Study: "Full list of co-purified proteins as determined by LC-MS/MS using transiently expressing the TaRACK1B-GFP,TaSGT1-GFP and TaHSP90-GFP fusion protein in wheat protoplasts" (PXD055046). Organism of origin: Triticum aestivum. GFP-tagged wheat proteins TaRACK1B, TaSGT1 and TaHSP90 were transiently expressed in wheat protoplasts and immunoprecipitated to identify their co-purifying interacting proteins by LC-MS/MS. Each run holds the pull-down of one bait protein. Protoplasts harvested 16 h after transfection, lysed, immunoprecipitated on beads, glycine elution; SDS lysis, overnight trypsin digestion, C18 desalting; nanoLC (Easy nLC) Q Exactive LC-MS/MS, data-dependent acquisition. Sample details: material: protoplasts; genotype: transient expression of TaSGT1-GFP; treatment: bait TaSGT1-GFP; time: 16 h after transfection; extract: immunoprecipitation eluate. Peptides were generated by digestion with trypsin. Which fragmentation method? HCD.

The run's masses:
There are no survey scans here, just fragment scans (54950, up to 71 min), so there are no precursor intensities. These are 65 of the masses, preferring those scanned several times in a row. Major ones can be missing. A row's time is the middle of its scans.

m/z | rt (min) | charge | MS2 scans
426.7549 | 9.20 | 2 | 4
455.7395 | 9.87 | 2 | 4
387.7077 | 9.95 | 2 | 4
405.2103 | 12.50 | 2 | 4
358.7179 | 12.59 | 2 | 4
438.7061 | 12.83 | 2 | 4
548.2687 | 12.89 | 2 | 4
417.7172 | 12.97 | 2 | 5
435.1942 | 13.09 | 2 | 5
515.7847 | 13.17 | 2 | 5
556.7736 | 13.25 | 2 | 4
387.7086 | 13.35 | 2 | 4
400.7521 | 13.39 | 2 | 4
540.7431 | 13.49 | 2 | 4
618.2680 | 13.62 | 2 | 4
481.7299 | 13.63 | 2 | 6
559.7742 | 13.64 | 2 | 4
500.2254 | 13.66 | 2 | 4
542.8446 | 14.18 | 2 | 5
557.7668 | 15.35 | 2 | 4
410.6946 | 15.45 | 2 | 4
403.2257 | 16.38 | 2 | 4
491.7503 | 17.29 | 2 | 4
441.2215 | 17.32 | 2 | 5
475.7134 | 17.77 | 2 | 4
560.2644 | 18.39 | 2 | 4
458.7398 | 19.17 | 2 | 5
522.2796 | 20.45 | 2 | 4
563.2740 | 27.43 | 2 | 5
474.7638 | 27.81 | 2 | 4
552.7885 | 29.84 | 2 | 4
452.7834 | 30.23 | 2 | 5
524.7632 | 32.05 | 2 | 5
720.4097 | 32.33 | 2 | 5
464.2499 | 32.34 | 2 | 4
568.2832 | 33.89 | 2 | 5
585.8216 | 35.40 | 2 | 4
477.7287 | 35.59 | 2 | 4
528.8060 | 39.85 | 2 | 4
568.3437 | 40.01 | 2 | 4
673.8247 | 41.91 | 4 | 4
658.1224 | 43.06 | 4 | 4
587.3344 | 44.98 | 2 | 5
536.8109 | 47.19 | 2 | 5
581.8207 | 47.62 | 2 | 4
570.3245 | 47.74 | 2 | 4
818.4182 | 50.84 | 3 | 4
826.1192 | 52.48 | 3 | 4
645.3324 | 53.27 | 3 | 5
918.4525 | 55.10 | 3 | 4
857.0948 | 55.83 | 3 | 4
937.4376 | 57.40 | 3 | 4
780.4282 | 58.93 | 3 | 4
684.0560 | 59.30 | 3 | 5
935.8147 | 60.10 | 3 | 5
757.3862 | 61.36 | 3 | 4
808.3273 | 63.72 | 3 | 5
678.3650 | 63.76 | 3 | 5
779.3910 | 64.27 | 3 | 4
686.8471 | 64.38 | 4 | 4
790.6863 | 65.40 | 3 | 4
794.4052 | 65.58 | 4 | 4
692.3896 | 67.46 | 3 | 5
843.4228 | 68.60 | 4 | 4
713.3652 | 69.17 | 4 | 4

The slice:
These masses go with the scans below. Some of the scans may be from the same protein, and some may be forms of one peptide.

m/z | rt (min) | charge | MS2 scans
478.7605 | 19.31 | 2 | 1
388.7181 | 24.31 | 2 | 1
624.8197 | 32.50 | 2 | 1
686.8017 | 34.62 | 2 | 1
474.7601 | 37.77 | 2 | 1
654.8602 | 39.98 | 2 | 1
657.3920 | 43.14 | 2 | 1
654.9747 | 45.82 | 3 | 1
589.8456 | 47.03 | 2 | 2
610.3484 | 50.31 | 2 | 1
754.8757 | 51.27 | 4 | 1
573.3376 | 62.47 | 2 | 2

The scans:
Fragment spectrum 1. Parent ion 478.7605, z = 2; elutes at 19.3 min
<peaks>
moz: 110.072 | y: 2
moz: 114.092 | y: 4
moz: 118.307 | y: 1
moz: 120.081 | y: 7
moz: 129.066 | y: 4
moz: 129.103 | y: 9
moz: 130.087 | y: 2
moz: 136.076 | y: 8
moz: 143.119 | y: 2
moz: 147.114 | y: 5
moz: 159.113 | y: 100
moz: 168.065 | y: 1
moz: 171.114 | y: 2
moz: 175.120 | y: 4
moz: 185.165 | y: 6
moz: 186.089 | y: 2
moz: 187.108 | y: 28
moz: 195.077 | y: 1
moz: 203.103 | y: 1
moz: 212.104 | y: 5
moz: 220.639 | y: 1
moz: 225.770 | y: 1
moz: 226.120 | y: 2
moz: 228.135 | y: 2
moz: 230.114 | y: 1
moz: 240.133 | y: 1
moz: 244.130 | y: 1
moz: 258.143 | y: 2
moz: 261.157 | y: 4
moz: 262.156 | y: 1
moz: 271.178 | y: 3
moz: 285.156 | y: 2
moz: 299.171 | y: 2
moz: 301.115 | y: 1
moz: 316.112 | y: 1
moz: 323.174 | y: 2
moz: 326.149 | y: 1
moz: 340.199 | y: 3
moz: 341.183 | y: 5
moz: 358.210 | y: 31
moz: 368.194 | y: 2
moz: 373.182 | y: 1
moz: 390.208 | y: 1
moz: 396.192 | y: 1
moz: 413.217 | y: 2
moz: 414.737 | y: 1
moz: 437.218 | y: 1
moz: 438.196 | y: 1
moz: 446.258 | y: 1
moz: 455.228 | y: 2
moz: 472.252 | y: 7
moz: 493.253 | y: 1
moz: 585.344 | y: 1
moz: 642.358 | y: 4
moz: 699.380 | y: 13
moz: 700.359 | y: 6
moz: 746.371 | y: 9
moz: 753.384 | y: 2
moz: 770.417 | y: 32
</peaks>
Call: SVAGGLNPNK
How sure: secure
Peak assignments: 129.07: internal AG, 129.10: y1-H2O, 130.09: y1-NH3, 143.12: internal VA-CO, 147.11: y1, 159.11: a2, 171.11: internal VA, 186.09: internal AGG, 187.11: b2, 212.10: internal NP, 228.14: internal LN, 240.13: b3-H2O, 244.13: y2-NH3, 258.14: b3, 261.16: y2, 285.16: internal GLN, 299.17: internal AGGL, 326.15: internal NPN, 340.20: y3-H2O, 341.18: y3-NH3, 358.21: y3, 455.23: y4-NH3, 472.25: y4, 642.36: y6, 699.38: y7, 753.38: y8-NH3, 770.42: y8

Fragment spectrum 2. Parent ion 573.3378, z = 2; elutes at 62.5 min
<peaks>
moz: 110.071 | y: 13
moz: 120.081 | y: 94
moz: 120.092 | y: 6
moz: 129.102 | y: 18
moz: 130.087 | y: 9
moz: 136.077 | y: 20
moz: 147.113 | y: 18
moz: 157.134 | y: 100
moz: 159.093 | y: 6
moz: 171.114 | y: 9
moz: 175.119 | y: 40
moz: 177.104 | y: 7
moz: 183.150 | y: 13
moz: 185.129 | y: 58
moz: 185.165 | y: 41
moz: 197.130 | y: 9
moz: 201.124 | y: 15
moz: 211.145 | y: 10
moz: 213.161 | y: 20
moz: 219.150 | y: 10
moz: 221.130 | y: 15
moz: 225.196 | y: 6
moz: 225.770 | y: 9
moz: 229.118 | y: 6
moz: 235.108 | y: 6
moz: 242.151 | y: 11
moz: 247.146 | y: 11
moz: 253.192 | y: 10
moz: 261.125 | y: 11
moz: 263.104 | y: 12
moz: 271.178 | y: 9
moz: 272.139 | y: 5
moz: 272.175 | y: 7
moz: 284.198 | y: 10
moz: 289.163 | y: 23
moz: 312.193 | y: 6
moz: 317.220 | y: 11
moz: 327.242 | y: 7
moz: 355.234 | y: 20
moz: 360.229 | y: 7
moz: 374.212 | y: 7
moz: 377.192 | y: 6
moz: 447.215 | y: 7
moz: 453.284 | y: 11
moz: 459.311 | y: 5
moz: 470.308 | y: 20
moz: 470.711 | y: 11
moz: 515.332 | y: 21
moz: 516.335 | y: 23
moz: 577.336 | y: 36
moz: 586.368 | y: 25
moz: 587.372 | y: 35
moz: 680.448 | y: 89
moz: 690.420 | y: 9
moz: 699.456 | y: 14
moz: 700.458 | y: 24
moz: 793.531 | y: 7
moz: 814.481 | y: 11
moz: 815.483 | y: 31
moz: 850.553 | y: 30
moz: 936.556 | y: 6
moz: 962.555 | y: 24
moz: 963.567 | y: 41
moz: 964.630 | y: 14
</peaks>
Call: ALFDLAGGLIR
How sure: secure
Peak assignments: 120.08: imm. F, 157.13: a2, 175.12: y1, 185.13: b2, 242.15: internal LAG, 271.18: y2-NH3, 284.20: internal GLI, 515.33: y5, 586.37: y6, 699.46: y7, 814.48: y8

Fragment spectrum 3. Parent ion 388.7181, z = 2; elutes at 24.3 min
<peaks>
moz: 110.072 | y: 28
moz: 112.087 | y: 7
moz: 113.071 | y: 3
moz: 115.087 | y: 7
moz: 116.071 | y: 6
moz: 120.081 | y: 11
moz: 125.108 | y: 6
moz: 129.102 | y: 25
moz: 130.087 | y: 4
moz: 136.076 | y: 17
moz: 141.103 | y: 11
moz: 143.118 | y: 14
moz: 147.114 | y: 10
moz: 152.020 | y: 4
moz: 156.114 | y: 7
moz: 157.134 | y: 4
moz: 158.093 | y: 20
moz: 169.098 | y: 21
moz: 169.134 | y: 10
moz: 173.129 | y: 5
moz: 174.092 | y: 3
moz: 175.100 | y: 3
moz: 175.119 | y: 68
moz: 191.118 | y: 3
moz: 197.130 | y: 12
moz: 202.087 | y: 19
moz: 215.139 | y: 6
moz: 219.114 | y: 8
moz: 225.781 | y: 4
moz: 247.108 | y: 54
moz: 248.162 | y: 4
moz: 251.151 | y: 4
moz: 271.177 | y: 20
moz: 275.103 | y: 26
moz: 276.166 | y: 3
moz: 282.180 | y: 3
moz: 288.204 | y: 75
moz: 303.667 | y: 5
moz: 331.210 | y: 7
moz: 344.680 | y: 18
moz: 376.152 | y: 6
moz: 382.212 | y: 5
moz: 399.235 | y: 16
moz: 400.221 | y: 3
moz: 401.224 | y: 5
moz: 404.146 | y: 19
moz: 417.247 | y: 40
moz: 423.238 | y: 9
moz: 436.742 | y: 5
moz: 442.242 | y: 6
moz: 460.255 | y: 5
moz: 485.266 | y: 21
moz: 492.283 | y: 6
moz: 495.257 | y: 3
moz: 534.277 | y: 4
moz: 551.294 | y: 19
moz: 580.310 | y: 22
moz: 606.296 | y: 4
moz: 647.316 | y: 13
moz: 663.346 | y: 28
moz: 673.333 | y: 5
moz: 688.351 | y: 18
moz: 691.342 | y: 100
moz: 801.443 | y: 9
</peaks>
Call: unknown

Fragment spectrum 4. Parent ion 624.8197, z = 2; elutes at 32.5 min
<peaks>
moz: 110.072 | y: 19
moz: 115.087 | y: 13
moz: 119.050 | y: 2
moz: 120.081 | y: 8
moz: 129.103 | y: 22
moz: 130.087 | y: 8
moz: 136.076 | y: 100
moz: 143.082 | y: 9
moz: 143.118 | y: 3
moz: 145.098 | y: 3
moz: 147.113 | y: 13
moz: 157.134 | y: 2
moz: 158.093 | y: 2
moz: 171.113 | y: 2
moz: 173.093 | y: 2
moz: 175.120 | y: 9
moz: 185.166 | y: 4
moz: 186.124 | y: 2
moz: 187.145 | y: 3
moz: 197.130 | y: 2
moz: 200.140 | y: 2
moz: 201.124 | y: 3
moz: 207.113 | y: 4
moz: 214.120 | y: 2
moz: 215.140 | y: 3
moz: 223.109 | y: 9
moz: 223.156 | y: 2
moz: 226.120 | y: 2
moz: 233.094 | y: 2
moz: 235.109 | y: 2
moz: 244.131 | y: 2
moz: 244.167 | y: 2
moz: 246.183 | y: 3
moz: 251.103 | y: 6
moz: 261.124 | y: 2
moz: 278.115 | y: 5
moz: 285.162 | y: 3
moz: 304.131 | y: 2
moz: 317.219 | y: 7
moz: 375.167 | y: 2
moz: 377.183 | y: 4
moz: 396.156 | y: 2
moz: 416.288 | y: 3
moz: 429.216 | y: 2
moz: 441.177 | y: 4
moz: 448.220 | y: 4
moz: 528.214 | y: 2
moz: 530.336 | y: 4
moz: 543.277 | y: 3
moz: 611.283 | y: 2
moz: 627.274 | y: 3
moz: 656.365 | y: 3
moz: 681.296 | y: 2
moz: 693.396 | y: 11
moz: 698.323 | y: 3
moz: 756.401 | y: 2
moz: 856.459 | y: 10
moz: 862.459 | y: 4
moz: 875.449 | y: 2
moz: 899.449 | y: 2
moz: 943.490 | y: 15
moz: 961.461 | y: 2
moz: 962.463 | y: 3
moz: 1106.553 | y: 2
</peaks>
Call: AAYSYYNVAVK
How sure: secure
Peak assignments: 115.09: a2, 129.10: y1-H2O, 130.09: y1-NH3, 136.08: imm. Y, 143.08: b2, 143.12: internal VA-CO, 147.11: y1, 171.11: internal VA, 186.12: internal NV-CO, 207.11: internal AY-CO, 214.12: internal NV, 223.11: internal YS-CO, 233.09: internal YS-H2O, 235.11: internal AY, 246.18: y2, 251.10: internal YS, 278.12: internal YN, 317.22: y3, 375.17: b4-H2O, 377.18: internal YNV, 416.29: y4, 441.18: internal YYN, 448.22: internal YNVA, 528.21: internal SYYN, 530.34: y5, 693.40: y6, 856.46: y7, 943.49: y8, 1106.55: y9

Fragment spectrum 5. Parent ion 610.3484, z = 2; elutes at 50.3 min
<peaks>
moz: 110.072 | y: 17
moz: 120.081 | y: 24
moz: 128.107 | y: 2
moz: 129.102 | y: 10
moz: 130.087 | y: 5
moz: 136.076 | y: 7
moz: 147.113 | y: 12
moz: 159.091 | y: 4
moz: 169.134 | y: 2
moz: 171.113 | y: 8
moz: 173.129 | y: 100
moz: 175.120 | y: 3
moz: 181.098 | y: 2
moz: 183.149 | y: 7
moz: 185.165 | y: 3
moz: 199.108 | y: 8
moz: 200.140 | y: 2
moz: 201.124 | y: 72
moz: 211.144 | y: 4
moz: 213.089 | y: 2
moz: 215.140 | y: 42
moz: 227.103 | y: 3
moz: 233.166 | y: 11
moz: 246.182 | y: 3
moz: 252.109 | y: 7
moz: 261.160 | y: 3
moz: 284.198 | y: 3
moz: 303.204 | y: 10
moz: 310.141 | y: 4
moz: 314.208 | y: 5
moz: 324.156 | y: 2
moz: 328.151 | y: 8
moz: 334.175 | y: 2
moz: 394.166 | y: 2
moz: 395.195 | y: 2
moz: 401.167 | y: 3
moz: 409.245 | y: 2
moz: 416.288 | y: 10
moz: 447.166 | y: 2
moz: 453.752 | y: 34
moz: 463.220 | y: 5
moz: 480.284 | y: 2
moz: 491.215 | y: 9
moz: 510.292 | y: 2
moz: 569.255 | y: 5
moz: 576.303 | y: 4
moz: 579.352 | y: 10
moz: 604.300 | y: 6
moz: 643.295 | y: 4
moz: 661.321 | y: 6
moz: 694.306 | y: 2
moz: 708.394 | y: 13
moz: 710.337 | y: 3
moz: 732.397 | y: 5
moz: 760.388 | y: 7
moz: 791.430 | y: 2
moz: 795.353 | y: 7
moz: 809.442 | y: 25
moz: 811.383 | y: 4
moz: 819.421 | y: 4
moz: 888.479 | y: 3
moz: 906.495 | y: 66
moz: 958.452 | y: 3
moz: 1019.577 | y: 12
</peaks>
Call: SILPTEYLGVK
How sure: secure
Peak assignments: 129.10: y1-H2O, 130.09: y1-NH3, 136.08: imm. Y, 147.11: y1, 171.11: internal LG, 173.13: a2, 181.10: internal PT-H2O, 183.15: internal LP-CO, 199.11: internal PT, 201.12: b2, 211.14: internal LP, 246.18: y2, 303.20: y3, 310.14: internal PTE-H2O, 314.21: b3, 328.15: internal PTE, 334.18: internal YLG, 416.29: y4, 453.75: y8++, 463.22: internal EYLG, 491.22: internal PTEY, 510.29: y9++, 579.35: y5, 604.30: internal PTEYL, 661.32: internal PTEYLG, 708.39: y6, 791.43: y7-H2O, 809.44: y7, 888.48: y8-H2O, 906.50: y8, 1019.58: y9

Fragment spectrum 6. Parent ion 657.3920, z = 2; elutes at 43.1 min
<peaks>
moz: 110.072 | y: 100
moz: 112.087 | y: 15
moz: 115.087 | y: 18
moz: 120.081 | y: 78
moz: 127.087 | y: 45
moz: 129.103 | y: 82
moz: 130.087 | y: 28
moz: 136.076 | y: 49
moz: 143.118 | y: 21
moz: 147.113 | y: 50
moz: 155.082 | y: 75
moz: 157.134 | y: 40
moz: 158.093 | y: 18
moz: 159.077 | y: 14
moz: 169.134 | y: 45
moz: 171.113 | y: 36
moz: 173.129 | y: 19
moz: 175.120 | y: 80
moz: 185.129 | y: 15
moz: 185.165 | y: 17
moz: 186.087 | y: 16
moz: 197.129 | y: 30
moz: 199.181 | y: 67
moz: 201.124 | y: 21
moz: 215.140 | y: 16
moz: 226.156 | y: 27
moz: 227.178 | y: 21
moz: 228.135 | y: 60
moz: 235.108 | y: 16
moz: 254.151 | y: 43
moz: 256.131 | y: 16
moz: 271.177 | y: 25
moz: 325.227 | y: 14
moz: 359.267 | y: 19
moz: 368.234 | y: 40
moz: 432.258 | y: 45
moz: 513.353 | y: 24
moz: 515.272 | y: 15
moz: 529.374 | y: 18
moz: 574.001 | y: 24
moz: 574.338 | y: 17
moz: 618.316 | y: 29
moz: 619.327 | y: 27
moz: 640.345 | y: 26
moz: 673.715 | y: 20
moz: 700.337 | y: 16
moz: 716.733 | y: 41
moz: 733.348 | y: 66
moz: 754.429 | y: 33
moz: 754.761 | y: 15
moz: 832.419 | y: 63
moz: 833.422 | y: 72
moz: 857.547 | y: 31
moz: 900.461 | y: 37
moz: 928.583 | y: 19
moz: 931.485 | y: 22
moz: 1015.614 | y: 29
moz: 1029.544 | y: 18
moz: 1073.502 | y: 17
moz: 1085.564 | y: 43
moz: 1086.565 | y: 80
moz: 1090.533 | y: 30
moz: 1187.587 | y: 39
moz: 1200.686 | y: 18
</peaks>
Call: LGGASATNIAVLVK
How sure: probable
Peak assignments: 129.10: y1-H2O, 130.09: y1-NH3, 143.12: a2, 147.11: y1, 171.11: b2, 228.14: b3, 359.27: y3, 529.37: y5, 857.55: y8, 928.58: y9, 1015.61: y10, 1200.69: y13

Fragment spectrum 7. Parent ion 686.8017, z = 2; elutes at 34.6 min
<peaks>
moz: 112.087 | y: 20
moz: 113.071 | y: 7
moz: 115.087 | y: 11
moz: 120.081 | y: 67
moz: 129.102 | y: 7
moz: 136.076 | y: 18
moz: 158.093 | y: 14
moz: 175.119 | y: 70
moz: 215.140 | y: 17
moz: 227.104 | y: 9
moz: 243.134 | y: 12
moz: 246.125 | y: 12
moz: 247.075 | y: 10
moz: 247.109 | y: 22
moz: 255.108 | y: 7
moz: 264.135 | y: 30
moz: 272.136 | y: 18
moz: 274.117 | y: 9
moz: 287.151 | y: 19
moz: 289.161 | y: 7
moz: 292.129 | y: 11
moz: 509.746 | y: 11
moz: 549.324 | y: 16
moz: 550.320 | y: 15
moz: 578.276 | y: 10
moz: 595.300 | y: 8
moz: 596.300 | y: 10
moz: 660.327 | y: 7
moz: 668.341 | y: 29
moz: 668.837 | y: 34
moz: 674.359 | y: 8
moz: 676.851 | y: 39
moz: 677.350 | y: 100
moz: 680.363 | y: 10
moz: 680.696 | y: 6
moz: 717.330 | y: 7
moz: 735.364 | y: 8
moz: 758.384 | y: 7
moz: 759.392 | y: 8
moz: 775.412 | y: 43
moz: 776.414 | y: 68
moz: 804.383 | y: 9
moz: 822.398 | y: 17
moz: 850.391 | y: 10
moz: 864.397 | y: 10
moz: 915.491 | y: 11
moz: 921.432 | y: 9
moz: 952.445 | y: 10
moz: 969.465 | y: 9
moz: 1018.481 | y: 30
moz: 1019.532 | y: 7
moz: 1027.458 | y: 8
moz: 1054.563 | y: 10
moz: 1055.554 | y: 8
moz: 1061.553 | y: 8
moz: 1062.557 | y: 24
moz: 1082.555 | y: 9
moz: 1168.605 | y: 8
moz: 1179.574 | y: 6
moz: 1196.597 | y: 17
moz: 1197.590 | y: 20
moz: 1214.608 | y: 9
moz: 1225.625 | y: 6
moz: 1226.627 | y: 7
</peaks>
Call: MDVYFNEAGGNR
How sure: secure
Peak assignments: 112.09: imm. R-NH3, 120.08: imm. F, 136.08: imm. Y, 158.09: y1-NH3, 175.12: y1, 247.08: b2, 272.14: y2-NH3, 289.16: y2, 717.33: y7, 864.40: y8, 1027.46: y9
Probably mixed in: EILPADSVDSATR (2+, m/z 687.35): 243.13: b2, 735.36: y7, 850.39: y8, 921.43: y9, 1018.48: y10

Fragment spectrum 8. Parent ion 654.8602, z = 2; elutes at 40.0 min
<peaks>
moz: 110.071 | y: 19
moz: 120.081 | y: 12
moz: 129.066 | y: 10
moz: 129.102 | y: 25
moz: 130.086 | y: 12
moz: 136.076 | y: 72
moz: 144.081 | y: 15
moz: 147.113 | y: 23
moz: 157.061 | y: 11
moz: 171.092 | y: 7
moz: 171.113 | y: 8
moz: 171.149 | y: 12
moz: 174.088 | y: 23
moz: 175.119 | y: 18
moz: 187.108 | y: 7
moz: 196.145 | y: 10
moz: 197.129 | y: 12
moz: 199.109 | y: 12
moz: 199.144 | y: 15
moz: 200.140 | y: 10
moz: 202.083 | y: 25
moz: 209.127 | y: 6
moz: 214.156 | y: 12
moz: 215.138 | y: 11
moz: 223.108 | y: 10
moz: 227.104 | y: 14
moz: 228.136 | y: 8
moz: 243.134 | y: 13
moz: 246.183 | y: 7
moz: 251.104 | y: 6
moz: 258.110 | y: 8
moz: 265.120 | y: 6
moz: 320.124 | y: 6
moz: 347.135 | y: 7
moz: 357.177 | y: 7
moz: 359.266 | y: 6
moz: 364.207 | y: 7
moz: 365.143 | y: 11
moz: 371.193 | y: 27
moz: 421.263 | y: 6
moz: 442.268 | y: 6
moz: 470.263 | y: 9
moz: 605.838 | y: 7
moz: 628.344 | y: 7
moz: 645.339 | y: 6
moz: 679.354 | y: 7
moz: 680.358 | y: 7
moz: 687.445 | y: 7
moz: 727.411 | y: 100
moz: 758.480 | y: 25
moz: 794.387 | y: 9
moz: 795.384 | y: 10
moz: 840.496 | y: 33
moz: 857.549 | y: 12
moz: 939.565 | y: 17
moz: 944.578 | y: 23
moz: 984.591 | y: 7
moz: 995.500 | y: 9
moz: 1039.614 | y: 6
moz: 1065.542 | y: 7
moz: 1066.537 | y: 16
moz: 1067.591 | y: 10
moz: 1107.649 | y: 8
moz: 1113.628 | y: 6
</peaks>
Call: NSYSVANTLLVK
How sure: secure
Peak assignments: 129.10: y1-H2O, 130.09: y1-NH3, 136.08: imm. Y, 147.11: y1, 174.09: a2, 202.08: b2, 246.18: y2, 347.14: b3-H2O, 359.27: y3, 365.14: b3, 442.27: internal NTLL, 687.45: y6, 758.48: y7, 857.55: y8, 944.58: y9, 1107.65: y10

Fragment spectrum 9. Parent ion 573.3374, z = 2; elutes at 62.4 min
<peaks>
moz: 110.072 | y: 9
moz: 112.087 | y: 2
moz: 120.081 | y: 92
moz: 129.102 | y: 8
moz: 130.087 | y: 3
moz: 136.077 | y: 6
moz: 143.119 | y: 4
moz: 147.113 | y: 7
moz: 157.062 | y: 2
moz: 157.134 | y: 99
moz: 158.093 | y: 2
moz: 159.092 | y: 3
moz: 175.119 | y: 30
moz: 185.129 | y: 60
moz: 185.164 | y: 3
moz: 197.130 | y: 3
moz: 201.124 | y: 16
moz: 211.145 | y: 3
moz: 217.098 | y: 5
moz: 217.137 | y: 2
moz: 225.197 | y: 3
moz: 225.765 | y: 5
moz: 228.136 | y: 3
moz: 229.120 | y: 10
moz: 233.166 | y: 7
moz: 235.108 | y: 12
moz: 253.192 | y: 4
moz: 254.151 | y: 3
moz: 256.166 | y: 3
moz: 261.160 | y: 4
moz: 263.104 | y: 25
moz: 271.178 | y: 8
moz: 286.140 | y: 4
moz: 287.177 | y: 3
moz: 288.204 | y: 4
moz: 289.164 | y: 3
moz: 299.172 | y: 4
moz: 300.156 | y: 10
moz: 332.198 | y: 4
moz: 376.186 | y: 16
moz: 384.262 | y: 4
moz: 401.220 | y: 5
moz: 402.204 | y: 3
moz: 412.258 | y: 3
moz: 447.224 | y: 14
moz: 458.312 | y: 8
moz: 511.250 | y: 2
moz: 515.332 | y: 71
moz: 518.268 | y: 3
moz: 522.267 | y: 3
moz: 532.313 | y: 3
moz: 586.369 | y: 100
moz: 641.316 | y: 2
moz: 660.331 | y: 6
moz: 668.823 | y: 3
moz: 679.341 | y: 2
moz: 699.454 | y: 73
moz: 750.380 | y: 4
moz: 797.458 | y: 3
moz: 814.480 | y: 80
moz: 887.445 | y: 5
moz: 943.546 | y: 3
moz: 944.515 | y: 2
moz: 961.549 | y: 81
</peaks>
Same precursor as scan 2 and at about the same time. The peaks in common include that scan's b2, y1, y5, y6, y7 and y8.
Call: ALFDLAGGLIR
How sure: secure
Peak assignments: 112.09: imm. R-NH3, 120.08: imm. F, 157.13: a2, 158.09: y1-NH3, 175.12: y1, 185.13: b2, 201.12: internal DL-CO, 228.14: internal GGL, 229.12: internal DL, 233.17: internal LF-CO, 235.11: internal FD-CO, 261.16: internal LF, 263.10: internal FD, 271.18: y2-NH3, 288.20: y2, 299.17: internal LAGG, 300.16: internal DLA, 332.20: b3, 376.19: internal LFD, 384.26: y3-NH3, 447.22: b4, 458.31: y4, 515.33: y5, 586.37: y6, 699.45: y7, 797.46: y8-NH3, 814.48: y8, 943.55: y9-H2O, 944.52: y9-NH3, 961.55: y9

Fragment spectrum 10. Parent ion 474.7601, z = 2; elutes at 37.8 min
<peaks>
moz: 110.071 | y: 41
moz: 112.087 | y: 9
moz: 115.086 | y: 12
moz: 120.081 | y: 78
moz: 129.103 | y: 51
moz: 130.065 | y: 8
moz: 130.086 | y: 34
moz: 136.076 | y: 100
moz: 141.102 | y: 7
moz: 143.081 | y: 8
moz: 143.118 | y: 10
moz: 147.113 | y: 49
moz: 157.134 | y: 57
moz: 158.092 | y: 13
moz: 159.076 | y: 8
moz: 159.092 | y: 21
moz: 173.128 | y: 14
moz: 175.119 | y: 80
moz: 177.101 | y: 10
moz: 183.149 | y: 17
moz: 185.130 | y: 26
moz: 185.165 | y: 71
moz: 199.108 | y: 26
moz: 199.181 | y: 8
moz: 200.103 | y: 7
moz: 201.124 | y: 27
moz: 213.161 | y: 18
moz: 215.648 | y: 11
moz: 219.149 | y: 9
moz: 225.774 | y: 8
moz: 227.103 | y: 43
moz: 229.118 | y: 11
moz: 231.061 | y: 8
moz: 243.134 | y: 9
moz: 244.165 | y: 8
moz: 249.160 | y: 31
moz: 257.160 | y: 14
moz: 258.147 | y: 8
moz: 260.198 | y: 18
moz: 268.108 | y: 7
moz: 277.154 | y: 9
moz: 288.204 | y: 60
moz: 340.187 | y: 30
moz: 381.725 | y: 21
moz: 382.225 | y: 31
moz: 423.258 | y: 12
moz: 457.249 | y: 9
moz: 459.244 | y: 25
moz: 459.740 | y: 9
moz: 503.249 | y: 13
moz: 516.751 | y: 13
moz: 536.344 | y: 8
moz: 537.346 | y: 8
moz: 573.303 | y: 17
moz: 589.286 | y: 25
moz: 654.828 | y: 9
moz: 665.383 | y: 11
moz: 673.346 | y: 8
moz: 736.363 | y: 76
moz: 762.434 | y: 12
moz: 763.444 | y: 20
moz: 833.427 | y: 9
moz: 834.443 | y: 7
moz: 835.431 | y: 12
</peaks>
Call: LVFGEDIR
How sure: probable
Peak assignments: 112.09: imm. R-NH3, 120.08: imm. F, 158.09: y1-NH3, 175.12: y1, 185.17: a2, 213.16: b2, 288.20: y2, 736.36: y6, 835.43: y7

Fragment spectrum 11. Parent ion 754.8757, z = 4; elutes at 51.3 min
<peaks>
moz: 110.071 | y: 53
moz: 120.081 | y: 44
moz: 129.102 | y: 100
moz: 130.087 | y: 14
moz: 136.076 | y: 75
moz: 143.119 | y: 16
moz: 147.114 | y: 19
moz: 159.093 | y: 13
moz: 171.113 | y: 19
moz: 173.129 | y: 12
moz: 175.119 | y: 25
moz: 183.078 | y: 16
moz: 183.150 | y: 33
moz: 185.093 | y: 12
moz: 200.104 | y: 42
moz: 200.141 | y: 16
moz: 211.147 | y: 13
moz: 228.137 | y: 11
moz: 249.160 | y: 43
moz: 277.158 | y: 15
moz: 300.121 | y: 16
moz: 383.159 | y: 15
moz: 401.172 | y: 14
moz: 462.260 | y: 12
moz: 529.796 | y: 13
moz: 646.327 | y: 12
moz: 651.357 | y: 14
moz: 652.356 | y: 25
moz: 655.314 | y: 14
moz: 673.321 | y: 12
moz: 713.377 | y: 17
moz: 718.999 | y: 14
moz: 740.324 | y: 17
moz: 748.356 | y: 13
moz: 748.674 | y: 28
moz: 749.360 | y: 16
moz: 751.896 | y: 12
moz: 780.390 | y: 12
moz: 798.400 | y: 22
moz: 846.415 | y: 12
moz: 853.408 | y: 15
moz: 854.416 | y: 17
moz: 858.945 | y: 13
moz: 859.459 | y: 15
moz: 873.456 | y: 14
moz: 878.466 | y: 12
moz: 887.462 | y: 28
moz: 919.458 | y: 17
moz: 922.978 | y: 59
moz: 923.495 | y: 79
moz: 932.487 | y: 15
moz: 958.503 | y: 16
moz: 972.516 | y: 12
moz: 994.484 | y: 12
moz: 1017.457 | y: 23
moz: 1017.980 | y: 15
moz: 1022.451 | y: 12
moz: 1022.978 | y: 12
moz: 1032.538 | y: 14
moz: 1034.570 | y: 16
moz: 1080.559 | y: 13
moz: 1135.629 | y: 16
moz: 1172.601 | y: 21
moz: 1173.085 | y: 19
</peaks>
Call: AQGESSIPSDTVAGTLETHTGDIADFIRK
How sure: probable
Peak assignments: 110.07: imm. H, 120.08: imm. F, 129.10: y1-H2O, 130.09: y1-NH3, 147.11: y1, 183.08: b2-NH3, 200.10: b2, 200.14: y3-NH3++, 228.14: internal VAG, 300.12: internal PSD, 401.17: internal PSDT, 655.31: b7-H2O, 673.32: b7, 751.90: y13++, 858.95: y15++, 878.47: y16-H2O++, 887.46: y16++, 922.98: y17++, 972.52: y18++, 1034.57: y9, 1080.56: y20++, 1135.63: y10, 1172.60: y22++

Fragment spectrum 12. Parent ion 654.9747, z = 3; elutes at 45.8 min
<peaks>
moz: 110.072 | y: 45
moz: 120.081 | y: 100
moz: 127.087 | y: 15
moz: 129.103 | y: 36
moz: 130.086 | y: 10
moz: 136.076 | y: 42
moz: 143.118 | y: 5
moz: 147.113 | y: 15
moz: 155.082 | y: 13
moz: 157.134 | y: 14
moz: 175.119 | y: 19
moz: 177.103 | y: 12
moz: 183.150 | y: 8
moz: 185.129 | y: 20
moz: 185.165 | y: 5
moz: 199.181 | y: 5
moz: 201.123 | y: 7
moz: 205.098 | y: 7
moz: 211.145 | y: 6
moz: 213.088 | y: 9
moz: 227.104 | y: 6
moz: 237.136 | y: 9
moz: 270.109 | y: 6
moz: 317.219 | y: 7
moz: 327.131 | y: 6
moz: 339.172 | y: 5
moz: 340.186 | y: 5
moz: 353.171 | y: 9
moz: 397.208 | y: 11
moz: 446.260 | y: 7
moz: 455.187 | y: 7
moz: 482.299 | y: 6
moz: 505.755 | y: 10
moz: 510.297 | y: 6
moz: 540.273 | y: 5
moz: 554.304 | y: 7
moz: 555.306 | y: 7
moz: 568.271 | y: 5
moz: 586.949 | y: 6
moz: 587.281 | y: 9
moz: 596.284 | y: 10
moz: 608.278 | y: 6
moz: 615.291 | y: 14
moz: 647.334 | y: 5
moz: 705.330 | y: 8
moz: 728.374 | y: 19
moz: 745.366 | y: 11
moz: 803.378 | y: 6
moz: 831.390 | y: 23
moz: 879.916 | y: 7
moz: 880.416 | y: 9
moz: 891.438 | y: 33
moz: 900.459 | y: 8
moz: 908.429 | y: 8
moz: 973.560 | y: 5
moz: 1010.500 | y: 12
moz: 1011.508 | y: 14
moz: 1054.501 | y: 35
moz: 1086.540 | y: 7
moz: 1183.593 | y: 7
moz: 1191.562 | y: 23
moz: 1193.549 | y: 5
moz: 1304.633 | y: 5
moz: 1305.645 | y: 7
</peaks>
Call: FGPGDGQLHYYLYNYR
How sure: secure
Peak assignments: 110.07: imm. H, 120.08: imm. F, 127.09: internal GP-CO, 136.08: imm. Y, 155.08: internal GP, 175.12: y1, 177.10: a2, 205.10: b2, 270.11: internal PGD, 327.13: internal GPGD, 455.19: internal PGDGQ, 568.27: internal PGDGQL, 586.95: y14+++, 587.28: y14+++ iso1, 596.28: y8++, 615.29: y4, 728.37: y5, 745.37: y11++, 831.39: y13++, 879.92: y14++, 880.42: y14++ iso1, 891.44: y6, 908.43: y15++, 1054.50: y7, 1191.56: y8, 1304.63: y9, 1305.65: y9 iso1

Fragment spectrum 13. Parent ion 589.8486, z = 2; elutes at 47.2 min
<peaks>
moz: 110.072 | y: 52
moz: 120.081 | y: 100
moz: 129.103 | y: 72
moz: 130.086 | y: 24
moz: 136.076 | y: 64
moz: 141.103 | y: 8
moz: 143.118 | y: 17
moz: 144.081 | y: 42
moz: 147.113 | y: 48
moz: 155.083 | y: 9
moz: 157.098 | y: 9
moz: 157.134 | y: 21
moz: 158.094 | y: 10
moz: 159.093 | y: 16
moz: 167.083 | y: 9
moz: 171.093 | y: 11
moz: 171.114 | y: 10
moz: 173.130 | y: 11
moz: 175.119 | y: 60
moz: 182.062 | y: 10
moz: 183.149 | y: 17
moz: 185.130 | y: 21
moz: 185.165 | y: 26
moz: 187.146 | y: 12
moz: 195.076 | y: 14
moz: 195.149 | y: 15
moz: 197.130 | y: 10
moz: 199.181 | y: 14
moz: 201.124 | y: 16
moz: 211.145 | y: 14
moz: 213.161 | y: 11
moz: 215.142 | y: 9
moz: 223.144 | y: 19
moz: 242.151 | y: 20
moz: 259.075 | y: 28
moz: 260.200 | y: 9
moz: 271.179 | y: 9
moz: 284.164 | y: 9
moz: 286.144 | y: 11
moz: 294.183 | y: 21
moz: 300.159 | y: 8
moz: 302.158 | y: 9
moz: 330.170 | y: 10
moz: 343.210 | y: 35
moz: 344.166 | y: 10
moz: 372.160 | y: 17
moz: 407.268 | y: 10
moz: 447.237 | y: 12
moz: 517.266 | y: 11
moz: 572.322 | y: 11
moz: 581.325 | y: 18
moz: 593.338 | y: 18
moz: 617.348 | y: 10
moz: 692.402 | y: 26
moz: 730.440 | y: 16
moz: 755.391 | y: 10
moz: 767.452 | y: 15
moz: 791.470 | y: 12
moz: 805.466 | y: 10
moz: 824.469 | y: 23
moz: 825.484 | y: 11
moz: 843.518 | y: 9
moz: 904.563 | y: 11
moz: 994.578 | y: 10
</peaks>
Call: LAGLGPLVDPAR
How sure: secure
Peak assignments: 157.13: a2, 158.09: y1-NH3, 175.12: y1, 185.13: b2, 242.15: b3, 343.21: y3, 767.45: y7, 824.47: y8, 994.58: y10

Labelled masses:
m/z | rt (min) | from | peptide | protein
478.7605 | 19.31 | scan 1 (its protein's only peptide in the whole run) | SVAGGLNPNK | LTP2 (rests on one peptide)
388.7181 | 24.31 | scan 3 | unassigned | -
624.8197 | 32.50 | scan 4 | AAYSYYNVAVK | Glycylpeptide N-tetradecanoyltransferase (A0A9R1FKK2)
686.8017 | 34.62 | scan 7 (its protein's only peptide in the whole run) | MDVYFNEAGGNR | Tubulin beta chain (A0A9R1EJX2) (rests on one peptide)
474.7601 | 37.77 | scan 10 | LVFGEDIR | PB1 domain-containing protein (A0A3B6LS54)
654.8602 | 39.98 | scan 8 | NSYSVANTLLVK | DUF1350 domain-containing protein (A0A3B6MRS5)
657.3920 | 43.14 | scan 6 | LGGASATNIAVLVK | PB1 domain-containing protein (A0A3B6LS54)
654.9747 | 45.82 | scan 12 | FGPGDGQLHYYLYNYR | Glycylpeptide N-tetradecanoyltransferase (A0A9R1FKK2)
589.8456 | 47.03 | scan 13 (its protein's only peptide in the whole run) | LAGLGPLVDPAR | Glutathione S-transferase (A0A9R1MX92) (rests on one peptide)
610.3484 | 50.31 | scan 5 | SILPTEYLGVK | Fe-S cluster assembly factor HCF101, chloroplastic (A0A3B6EKP5)
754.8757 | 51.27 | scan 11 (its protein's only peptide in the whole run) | AQGESSIPSDTVAGTLETHTGDIADFIRK | AB hydrolase-1 domain-containing protein (A0A3B6AYZ9) (rests on one peptide)
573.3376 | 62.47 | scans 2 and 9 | ALFDLAGGLIR | DUF1350 domain-containing protein (A0A3B6MRS5)

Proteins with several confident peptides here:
- Scans 2, 8 and 9: 2 peptides of DUF1350 domain-containing protein (LOC123103774, A0A3B6MRS5). These scans cover residues 247-257 and 301-312 of its 396 residues.
- Scans 4 and 12: 2 peptides of Glycylpeptide N-tetradecanoyltransferase (LOC123070390, A0A9R1FKK2). These scans cover residues 359-369 and 408-423 of its 438 residues.
- Scans 6 and 10: 2 peptides of PB1 domain-containing protein (LOC123113058, A0A3B6LS54). These scans cover residues 244-251 and 625-638 of its 697 residues.